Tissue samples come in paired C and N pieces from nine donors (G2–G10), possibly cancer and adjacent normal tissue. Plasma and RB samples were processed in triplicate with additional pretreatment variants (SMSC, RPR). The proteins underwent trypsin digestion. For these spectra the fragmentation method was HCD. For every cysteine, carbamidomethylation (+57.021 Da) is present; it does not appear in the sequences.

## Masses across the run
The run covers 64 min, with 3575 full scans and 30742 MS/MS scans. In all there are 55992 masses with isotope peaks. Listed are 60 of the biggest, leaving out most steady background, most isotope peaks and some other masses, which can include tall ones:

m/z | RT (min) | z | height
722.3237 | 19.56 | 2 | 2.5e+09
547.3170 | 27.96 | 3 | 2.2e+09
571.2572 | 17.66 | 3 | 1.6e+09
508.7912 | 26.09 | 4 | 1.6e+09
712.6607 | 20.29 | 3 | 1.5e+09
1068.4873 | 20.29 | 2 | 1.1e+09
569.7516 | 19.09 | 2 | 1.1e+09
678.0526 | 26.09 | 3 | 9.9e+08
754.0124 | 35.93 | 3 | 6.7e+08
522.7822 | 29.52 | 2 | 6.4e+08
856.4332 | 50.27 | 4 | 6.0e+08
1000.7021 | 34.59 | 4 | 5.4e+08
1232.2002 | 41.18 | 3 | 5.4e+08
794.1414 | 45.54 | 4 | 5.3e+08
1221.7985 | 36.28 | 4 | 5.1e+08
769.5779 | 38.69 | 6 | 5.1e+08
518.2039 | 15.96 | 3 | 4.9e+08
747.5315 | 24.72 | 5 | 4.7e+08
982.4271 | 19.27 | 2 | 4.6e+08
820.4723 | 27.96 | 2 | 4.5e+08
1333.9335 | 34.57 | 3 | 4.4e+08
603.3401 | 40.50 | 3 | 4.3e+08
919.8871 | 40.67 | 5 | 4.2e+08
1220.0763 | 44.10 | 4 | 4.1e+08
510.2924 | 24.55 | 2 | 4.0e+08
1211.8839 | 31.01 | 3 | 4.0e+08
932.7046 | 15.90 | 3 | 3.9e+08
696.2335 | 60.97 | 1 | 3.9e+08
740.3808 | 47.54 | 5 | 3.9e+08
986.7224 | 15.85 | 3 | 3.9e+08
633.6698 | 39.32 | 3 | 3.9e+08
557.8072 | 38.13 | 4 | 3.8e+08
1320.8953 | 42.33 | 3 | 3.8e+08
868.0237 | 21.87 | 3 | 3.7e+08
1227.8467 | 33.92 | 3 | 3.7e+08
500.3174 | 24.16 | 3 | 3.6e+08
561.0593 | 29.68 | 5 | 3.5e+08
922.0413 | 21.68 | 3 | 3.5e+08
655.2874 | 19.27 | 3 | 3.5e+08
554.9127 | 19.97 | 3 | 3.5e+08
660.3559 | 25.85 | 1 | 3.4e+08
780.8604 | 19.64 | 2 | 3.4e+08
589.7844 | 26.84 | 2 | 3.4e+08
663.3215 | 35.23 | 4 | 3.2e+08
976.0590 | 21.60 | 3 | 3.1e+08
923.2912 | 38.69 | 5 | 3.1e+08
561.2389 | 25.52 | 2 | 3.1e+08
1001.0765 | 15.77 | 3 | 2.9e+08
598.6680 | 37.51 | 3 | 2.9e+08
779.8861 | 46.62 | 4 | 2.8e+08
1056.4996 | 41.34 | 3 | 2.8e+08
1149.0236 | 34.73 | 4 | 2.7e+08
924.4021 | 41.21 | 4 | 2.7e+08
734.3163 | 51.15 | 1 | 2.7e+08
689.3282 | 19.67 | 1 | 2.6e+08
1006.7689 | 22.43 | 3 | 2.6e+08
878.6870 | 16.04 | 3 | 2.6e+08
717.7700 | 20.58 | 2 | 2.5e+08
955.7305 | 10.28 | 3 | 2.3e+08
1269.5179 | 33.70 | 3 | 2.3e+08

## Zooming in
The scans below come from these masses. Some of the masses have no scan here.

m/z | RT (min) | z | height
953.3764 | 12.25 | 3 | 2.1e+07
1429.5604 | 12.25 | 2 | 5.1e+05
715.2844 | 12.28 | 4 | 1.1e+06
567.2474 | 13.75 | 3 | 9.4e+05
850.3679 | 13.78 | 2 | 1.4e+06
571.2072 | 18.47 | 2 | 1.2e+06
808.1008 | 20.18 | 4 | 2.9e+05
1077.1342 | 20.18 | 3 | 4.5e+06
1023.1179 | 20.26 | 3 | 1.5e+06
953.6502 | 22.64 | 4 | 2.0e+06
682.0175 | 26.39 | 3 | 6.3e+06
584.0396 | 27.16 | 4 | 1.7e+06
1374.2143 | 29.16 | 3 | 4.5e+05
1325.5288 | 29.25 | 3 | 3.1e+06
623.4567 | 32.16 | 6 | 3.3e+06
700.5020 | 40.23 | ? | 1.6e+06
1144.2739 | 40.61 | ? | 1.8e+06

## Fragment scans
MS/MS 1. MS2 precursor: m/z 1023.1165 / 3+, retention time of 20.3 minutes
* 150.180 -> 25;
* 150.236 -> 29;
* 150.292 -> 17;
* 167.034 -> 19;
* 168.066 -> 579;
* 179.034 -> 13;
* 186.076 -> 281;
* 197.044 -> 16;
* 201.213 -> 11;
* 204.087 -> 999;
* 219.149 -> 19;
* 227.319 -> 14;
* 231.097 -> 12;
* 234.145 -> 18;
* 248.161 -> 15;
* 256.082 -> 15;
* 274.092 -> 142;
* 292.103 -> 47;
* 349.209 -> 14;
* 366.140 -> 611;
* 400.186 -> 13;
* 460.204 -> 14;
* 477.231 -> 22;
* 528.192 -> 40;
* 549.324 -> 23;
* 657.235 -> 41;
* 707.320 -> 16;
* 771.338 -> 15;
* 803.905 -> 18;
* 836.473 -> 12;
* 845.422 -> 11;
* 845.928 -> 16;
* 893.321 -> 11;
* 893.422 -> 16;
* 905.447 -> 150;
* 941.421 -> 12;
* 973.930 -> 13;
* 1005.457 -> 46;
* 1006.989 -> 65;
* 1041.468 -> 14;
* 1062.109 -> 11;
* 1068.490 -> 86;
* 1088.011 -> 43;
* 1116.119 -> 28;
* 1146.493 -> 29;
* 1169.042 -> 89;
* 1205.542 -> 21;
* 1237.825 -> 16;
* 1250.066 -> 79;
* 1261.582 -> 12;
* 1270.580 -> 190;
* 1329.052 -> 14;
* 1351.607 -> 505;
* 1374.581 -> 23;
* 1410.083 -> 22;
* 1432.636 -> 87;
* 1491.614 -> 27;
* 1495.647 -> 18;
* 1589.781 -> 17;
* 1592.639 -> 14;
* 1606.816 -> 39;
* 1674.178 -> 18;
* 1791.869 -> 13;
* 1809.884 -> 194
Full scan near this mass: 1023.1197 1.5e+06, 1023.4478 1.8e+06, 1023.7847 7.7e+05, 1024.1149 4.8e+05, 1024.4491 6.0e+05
Best hit: FVEGSHNSTVSLTTK with an N-glycan of about 1461 Da, composition not settled (0.90)
What each peak is:
168.07,HexNAc-2H2O
186.08,HexNAc-H2O
204.09,HexNAc
219.15,a2
248.16,y2
349.21,y3
366.14,HexHexNAc
528.19,Hex2HexNAc
549.32,y5
771.34,b7
803.91,Y0(2+)
836.47,y8
905.45,Y1(2+)
941.42,b9-18
1006.99,Y2(2+)
1041.47,b10-17
1088.01,Y3(2+)
1169.04,Y4(2+)
1250.07,Y5(2+)
1606.82,Y0
1809.88,Y1

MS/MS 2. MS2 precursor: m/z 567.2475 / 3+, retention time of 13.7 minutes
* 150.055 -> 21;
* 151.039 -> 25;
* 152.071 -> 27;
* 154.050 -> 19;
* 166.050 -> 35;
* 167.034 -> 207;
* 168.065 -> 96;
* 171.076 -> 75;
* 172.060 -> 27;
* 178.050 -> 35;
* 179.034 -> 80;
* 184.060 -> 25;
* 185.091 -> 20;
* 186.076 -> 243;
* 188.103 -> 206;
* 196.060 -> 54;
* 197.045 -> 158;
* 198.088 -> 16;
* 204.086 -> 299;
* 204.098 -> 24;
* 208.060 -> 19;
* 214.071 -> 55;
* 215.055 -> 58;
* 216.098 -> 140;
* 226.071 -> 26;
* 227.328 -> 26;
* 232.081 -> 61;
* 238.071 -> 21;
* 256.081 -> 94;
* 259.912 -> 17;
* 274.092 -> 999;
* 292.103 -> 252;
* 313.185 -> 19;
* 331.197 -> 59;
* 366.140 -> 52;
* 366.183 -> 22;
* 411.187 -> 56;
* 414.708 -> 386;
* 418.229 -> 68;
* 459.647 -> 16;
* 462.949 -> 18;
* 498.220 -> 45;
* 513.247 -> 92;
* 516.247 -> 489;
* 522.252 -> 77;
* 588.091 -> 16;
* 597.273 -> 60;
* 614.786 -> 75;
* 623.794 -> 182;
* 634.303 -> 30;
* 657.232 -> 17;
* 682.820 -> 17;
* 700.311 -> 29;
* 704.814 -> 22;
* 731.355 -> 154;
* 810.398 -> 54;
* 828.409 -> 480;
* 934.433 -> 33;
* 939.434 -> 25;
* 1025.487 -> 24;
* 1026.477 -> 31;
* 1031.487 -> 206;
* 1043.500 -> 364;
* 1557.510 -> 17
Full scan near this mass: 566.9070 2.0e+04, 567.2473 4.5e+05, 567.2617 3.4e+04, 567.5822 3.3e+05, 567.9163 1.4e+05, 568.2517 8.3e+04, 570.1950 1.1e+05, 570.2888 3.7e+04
Best hit: NTPPTDSPSK, carrying O-linked sugar of composition HexNAc1Hex1NeuAc1 (+656.228 Da) at an undetermined site (0.90)
What each peak is:
168.07,HexNAc-2H2O
185.09,int. SP
186.08,HexNAc-H2O
188.10,a2
198.09,b2-18
204.09,HexNAc
216.10,b2
274.09,NeuAc-H2O
292.10,NeuAc
313.19,y3-18
331.20,y3
366.14,HexHexNAc
366.18,y7(2+)
411.19,int. PPTD
414.71,y8(2+)
418.23,y4
498.22,int. PPTDS
522.25,Y0(2+)
623.79,Y1(2+)
634.30,y6
657.23,HexHexNAcNeuAc
731.36,y7
810.40,y8-18
828.41,y8
1043.50,Y0

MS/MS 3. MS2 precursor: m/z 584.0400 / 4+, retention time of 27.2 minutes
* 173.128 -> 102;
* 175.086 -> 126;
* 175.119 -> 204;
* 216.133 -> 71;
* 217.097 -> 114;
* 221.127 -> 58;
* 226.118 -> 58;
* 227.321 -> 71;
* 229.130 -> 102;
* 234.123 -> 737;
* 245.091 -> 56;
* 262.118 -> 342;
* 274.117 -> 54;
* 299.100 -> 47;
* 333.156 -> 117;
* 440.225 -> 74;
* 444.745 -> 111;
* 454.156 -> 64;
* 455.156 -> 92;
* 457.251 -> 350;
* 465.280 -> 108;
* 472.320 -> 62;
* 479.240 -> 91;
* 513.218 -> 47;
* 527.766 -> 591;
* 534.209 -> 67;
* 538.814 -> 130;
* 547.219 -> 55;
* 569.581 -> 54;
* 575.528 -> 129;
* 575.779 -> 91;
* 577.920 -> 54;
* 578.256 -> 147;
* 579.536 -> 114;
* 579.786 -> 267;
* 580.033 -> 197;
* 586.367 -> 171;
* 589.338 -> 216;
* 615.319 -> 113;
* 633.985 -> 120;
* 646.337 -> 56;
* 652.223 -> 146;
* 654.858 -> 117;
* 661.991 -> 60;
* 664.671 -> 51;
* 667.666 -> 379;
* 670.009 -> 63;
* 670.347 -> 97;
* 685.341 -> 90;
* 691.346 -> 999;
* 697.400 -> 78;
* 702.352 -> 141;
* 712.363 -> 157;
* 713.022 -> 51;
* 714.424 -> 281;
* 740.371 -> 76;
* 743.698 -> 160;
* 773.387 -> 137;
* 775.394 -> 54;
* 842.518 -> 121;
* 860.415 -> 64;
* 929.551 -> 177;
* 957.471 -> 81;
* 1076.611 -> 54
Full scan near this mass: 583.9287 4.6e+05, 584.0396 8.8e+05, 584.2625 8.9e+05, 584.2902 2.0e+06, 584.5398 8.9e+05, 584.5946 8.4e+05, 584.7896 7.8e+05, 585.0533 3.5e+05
Best hit: NFATSNKM(ox)DMTFSKQNALLR (0.98)
What each peak is:
175.12,y1
216.13,int. SK
234.12,a2
245.09,b2-17
262.12,b2
333.16,b3
465.28,y8(2+)
472.32,y4
513.22,b9(2+)
538.81,y9(2+)
579.54,prec-18(4+)
579.79,prec-17(4+)
580.03,prec-17(4+) 13C
586.37,y5
589.34,y10(2+)
633.99,y16(3+)
654.86,y11(2+)
667.67,y17(3+)
691.35,y18(3+)
697.40,y6-17
714.42,y6
740.37,y19(3+)
842.52,y7
929.55,y8
1076.61,y9

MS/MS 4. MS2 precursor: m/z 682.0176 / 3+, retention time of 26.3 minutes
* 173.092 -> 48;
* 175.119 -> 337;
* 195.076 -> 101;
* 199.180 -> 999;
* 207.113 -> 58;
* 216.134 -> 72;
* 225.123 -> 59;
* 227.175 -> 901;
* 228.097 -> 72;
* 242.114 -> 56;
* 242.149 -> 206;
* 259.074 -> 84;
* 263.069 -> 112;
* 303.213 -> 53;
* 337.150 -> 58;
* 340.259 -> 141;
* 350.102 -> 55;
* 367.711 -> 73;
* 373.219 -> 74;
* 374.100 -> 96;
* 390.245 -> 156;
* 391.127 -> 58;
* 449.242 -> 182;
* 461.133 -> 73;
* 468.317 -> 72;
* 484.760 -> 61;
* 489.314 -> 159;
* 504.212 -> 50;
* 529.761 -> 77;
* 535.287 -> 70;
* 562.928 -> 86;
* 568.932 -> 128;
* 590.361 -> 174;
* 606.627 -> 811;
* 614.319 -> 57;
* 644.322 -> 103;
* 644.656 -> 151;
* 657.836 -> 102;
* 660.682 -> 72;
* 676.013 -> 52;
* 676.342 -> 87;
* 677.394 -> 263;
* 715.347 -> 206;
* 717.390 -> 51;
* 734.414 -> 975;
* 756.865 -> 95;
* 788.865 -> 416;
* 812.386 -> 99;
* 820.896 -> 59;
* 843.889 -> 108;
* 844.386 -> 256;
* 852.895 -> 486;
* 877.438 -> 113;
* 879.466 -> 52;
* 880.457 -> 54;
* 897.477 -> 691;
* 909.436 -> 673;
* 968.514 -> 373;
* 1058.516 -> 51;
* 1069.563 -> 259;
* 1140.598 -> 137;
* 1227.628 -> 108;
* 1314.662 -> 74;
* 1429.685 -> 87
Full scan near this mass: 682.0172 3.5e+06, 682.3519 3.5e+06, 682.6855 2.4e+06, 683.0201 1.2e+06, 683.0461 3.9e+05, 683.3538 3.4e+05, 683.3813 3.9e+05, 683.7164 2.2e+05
Best hit: LLLQM(ox)DSSATAYGSTVSKR (0.99)
What each peak is:
173.09,int. AT
175.12,y1
199.18,a2
216.13,int. SK
227.18,b2
242.15,int. LQ
263.07,int. M(ox)D
303.21,y2
340.26,b3
350.10,int. M(ox)DS
367.71,y7(2+)
373.22,y3-17
390.25,y3
391.13,int. QM(ox)D
449.24,y8(2+)
468.32,b4
484.76,y9(2+)
489.31,y4
504.21,int. LQM(ox)D
535.29,y10(2+)
568.93,y16(3+)
590.36,y5
606.63,y17(3+)
614.32,y12(2+)
644.32,y18(3+)
644.66,y18(3+) 13C
657.84,y13(2+)
660.68,prec-64(3+)
676.01,prec-18(3+)
676.34,prec-17(3+)
677.39,y6
715.35,y14(2+)
717.39,y7-17
734.41,y7
756.87,y15-64(2+)
788.87,y15(2+)
820.90,y16-64(2+)
843.89,y16-18(2+)
844.39,y16-17(2+)
852.90,y16(2+)
877.44,y17-64(2+)
879.47,y8-18
880.46,y8-17
897.48,y8
909.44,y17(2+)
968.51,y9
1058.52,b10-18
1069.56,y10
1140.60,y11
1227.63,y12
1314.66,y13
1429.69,y14

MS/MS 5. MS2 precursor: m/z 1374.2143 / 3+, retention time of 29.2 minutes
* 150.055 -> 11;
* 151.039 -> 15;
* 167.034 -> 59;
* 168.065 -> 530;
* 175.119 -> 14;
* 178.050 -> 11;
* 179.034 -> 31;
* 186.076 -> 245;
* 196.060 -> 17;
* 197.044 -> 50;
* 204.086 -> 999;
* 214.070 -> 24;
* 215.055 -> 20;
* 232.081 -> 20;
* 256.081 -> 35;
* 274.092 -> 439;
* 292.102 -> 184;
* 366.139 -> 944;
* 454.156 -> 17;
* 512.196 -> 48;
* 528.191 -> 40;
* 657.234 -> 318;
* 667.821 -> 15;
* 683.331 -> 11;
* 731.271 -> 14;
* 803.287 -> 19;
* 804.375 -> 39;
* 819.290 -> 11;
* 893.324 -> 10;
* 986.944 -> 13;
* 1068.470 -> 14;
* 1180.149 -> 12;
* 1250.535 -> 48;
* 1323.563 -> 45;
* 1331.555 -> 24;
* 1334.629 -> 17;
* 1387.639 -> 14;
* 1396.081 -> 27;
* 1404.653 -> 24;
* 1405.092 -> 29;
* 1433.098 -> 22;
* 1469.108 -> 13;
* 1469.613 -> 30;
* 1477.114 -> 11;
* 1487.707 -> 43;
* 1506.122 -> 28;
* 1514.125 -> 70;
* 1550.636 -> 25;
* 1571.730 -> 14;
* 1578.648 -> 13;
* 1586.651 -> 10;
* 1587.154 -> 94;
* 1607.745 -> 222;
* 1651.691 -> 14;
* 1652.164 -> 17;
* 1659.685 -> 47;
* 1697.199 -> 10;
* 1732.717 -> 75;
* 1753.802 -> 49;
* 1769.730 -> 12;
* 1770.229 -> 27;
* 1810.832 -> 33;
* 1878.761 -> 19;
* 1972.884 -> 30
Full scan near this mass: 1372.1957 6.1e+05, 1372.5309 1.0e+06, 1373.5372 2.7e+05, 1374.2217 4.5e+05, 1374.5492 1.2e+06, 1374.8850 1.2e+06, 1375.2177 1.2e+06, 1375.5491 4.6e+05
Best hit: not identified

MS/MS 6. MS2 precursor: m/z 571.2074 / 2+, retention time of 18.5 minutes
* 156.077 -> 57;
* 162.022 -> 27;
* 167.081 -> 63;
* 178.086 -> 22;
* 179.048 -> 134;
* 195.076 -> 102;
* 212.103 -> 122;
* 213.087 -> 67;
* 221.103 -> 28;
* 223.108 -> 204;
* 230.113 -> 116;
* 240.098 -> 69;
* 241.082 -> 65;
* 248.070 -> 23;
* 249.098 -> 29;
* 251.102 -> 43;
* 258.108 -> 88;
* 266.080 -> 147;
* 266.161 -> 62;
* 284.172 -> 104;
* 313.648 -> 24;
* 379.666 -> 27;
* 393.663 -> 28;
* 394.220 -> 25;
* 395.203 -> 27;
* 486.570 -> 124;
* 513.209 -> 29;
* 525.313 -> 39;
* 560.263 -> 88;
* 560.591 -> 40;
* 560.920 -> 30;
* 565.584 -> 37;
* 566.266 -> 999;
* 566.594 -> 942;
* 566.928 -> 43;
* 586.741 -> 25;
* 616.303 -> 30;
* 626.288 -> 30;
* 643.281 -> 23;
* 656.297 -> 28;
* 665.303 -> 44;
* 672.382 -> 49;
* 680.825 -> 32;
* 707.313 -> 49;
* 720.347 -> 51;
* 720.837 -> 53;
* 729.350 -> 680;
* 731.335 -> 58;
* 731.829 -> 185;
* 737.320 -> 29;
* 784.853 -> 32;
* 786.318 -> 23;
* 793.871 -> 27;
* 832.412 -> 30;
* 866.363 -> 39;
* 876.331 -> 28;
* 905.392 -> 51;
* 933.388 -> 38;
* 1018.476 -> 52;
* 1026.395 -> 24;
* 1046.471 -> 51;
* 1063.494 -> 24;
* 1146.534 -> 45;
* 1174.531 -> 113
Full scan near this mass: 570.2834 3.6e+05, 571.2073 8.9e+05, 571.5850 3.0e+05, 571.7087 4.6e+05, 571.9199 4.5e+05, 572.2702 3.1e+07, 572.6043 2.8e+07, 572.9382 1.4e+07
Best hit: QGENGQMMSC (0.35)
What each peak is:
179.05,y1
248.07,y2-18
266.08,y2
876.33,b8

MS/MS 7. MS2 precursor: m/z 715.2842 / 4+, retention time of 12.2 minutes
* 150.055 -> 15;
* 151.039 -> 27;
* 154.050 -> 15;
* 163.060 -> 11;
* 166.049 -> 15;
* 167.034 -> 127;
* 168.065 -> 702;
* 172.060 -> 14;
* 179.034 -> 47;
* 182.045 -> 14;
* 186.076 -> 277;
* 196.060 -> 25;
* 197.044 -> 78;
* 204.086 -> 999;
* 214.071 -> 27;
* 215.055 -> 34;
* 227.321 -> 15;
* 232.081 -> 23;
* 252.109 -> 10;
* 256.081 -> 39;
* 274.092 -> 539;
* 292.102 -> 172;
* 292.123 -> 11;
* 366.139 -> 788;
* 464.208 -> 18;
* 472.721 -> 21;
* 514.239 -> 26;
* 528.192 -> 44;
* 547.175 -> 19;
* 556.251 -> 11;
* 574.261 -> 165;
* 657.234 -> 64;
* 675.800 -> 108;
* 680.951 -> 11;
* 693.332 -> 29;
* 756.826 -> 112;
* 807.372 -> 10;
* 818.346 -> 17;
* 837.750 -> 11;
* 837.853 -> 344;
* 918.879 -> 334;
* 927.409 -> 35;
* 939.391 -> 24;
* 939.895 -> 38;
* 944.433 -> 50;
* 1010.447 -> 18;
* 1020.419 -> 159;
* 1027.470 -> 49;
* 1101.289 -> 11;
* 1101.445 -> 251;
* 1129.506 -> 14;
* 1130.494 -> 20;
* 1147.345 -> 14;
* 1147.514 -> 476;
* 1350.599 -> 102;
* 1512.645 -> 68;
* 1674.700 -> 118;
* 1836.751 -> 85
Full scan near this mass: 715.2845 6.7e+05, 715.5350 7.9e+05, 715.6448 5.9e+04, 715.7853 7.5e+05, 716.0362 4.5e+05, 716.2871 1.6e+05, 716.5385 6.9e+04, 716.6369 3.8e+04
Best hit: HN(HexNAc4Hex5NeuAc1)STGCLR (0.90)
What each peak is:
168.07,HexNAc-2H2O
186.08,HexNAc-H2O
204.09,HexNAc
252.11,b2
274.09,NeuAc-H2O
292.10,NeuAc
366.14,HexHexNAc
472.72,Y0(2+)
528.19,Hex2HexNAc
574.26,Y1(2+)
657.23,HexHexNAcNeuAc
675.80,Y2(2+)
693.33,y6
756.83,Y3(2+)
807.37,y7
837.85,Y4(2+)
918.88,Y5(2+)
944.43,Y0
1147.51,Y1
1350.60,Y2
1512.65,Y3
1674.70,Y4
1836.75,Y5

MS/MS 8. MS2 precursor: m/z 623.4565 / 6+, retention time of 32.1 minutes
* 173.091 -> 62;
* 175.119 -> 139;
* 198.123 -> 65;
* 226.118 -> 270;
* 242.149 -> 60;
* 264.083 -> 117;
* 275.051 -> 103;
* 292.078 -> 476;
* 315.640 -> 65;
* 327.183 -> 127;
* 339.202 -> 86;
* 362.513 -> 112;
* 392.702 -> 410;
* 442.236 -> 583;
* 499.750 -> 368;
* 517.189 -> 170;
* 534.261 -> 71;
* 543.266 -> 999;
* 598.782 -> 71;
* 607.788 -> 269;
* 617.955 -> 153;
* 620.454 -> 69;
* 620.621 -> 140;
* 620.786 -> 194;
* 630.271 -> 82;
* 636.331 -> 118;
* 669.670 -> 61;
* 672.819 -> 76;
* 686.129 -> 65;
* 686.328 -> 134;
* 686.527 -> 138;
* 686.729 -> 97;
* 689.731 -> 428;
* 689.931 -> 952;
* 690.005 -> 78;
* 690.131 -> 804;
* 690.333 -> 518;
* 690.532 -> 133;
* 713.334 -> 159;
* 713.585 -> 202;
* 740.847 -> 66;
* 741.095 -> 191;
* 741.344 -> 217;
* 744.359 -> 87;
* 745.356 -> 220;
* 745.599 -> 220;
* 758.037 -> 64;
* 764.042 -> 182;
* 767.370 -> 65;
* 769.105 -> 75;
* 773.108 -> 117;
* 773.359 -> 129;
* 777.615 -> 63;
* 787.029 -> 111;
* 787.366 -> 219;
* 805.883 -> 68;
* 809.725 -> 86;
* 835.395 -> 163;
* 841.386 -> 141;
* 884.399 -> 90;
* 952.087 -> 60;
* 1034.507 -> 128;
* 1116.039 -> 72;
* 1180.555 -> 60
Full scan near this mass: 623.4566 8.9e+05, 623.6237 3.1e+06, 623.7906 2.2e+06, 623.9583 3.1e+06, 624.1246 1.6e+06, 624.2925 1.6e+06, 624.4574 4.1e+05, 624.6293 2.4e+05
Best hit: MCPQLQQYEMHGPEGLRVGFYESDVMGRGHAR (0.90)
What each peak is:
175.12,y1
198.12,int. PQ-28
226.12,int. PQ
242.15,int. QL
264.08,a2
292.08,b2
327.18,y6(2+)
339.20,int. PQL
362.51,y10(3+)
392.70,y7(2+)
442.24,y8(2+)
499.75,y9(2+)
517.19,b4
534.26,y10-18(2+)
543.27,y10(2+)
598.78,y11-18(2+)
607.79,y11(2+)
620.45,prec-18(6+)
620.62,prec-17(6+)
620.79,prec-17(6+) 13C
630.27,b5
636.33,y6-17
669.67,y18(3+)
764.04,y21(3+)
767.37,y7-17
787.03,b20(3+)
787.37,b20(3+) 13C
809.73,y22(3+)
841.39,b21(3+)
884.40,b22(3+)

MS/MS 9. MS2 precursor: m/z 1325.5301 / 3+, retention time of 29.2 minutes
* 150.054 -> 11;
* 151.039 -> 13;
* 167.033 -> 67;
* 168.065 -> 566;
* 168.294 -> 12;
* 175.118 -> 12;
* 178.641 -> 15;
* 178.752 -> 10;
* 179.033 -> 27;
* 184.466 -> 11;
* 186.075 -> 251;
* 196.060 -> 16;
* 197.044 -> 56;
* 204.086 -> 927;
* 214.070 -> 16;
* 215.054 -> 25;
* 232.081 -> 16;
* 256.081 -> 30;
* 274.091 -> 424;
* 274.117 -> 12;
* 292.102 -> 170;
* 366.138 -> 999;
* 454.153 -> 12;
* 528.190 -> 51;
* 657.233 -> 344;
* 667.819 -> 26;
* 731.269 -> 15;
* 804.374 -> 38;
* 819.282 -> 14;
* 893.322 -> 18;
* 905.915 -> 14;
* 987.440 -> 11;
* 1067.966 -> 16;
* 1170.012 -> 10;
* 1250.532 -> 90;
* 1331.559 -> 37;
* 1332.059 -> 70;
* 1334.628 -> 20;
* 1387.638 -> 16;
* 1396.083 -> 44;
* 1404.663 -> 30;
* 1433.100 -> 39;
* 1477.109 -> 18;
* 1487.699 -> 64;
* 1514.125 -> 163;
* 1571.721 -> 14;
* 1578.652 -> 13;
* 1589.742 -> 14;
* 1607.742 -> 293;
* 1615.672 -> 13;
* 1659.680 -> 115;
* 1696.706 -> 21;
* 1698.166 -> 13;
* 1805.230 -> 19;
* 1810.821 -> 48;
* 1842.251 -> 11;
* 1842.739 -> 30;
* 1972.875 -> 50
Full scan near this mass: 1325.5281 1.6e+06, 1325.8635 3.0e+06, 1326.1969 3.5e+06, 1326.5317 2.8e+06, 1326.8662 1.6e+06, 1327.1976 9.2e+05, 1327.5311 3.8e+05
Best hit: unassigned

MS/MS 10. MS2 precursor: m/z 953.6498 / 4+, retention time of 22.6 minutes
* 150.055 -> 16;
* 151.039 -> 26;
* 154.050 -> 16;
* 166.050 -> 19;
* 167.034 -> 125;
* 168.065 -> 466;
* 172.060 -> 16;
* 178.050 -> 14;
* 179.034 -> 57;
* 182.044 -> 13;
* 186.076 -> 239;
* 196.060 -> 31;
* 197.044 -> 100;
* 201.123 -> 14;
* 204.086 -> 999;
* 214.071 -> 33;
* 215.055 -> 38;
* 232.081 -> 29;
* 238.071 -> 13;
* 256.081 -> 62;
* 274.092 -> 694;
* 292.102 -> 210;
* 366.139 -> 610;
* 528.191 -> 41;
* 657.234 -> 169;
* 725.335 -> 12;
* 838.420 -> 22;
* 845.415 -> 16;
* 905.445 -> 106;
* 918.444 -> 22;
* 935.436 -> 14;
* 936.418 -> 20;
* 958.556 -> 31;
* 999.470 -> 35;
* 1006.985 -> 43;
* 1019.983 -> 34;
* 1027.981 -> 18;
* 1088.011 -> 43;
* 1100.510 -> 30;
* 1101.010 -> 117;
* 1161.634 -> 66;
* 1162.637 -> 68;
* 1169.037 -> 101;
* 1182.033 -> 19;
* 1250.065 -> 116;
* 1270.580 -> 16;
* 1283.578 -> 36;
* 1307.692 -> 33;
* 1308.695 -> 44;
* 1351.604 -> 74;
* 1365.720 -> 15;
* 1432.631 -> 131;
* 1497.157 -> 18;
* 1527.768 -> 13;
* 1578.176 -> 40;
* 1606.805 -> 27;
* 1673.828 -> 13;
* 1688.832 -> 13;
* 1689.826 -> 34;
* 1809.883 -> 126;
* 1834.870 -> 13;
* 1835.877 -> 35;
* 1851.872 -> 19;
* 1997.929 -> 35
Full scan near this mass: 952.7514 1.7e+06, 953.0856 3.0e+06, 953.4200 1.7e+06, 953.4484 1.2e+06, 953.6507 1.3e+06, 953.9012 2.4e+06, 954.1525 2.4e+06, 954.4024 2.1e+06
Best hit: unassigned

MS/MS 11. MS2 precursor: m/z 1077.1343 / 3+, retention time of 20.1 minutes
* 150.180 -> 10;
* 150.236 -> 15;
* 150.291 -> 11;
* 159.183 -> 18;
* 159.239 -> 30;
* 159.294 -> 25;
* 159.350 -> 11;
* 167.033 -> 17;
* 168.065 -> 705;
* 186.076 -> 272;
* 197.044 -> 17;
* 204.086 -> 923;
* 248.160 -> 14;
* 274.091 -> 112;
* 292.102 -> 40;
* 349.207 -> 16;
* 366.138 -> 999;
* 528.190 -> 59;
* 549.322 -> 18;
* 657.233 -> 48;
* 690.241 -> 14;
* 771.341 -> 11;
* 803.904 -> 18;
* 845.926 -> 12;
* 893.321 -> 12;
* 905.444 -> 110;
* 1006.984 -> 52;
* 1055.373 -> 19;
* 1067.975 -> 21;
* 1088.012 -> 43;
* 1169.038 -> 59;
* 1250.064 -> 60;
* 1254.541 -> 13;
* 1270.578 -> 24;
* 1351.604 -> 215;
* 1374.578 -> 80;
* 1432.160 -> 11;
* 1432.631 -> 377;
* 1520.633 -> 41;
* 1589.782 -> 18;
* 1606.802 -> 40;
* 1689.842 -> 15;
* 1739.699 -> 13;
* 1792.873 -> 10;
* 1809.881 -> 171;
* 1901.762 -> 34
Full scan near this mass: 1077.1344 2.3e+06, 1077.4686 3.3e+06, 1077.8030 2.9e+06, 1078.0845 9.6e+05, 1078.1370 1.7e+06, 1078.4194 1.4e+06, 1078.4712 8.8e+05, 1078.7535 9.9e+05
Best hit: FVEGSHNSTVSLTTK carrying about 1623 Da of N-glycan of unsettled composition (0.90)
What each peak is:
168.07,HexNAc-2H2O
186.08,HexNAc-H2O
204.09,HexNAc
248.16,y2
349.21,y3
366.14,HexHexNAc
528.19,Hex2HexNAc
549.32,y5
771.34,b7
803.90,Y0(2+)
905.44,Y1(2+)
1006.98,Y2(2+)
1088.01,Y3(2+)
1169.04,Y4(2+)
1250.06,Y5(2+)
1606.80,Y0
1809.88,Y1

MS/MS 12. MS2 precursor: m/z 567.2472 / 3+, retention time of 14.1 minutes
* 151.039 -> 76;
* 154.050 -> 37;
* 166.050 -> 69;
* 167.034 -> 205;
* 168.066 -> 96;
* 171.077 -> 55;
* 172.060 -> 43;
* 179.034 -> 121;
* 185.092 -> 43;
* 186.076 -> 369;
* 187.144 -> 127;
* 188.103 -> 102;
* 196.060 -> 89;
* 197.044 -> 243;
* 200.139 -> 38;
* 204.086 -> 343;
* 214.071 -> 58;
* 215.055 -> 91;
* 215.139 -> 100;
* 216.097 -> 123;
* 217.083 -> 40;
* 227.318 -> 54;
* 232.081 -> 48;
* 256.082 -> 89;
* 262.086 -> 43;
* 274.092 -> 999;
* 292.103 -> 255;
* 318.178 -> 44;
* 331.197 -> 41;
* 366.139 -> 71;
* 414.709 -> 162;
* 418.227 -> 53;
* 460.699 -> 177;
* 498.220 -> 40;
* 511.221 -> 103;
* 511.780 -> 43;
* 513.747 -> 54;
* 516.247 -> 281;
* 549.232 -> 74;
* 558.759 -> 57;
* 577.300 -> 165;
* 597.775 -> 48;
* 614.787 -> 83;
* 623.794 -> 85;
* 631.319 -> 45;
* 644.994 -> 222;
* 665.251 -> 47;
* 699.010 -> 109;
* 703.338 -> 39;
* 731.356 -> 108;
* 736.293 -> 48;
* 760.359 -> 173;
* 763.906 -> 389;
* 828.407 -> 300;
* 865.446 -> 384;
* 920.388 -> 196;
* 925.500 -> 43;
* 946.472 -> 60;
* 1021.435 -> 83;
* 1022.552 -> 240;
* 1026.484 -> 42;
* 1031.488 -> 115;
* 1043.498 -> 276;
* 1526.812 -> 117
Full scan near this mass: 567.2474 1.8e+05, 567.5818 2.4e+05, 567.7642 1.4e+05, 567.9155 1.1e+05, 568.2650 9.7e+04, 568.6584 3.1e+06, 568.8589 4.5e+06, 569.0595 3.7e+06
Best hit: NTPPTDSPSK + O-linked sugar of composition HexNAc1Hex1NeuAc1 (+656.228 Da) (site open) (0.90)
What each peak is:
168.07,HexNAc-2H2O
186.08,HexNAc-H2O
188.10,a2
204.09,HexNAc
216.10,b2
274.09,NeuAc-H2O
292.10,NeuAc
331.20,y3
366.14,HexHexNAc
414.71,y8(2+)
418.23,y4
498.22,int. PPTDS
623.79,Y1(2+)
731.36,y7
828.41,y8
1043.50,Y0

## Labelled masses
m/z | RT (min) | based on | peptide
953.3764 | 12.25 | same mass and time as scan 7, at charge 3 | HN(HexNAc4Hex5NeuAc1)STGCLR
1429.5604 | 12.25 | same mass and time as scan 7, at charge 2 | HN(HexNAc4Hex5NeuAc1)STGCLR
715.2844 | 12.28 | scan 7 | HN(HexNAc4Hex5NeuAc1)STGCLR
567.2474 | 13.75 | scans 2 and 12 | NTPPTDSPSK plus O-linked sugar of composition HexNAc1Hex1NeuAc1 (+656.228 Da), site not determined
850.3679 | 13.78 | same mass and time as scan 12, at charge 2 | NTPPTDSPSK + O-linked sugar of composition HexNAc1Hex1NeuAc1 (+656.228 Da) (site open)
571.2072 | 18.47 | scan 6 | QGENGQMMSC (only a guess)
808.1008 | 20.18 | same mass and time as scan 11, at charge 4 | FVEGSHNSTVSLTTK carrying about 1623 Da of N-glycan of unsettled composition
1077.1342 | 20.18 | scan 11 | FVEGSHNSTVSLTTK carrying about 1623 Da of N-glycan of unsettled composition
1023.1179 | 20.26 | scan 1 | FVEGSHNSTVSLTTK with an N-glycan of about 1461 Da, composition not settled
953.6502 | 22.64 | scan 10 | not assigned
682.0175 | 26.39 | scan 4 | LLLQM(ox)DSSATAYGSTVSKR
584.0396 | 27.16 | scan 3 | NFATSNKM(ox)DMTFSKQNALLR
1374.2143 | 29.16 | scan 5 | not assigned
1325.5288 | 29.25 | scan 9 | not assigned
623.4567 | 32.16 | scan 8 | MCPQLQQYEMHGPEGLRVGFYESDVMGRGHAR
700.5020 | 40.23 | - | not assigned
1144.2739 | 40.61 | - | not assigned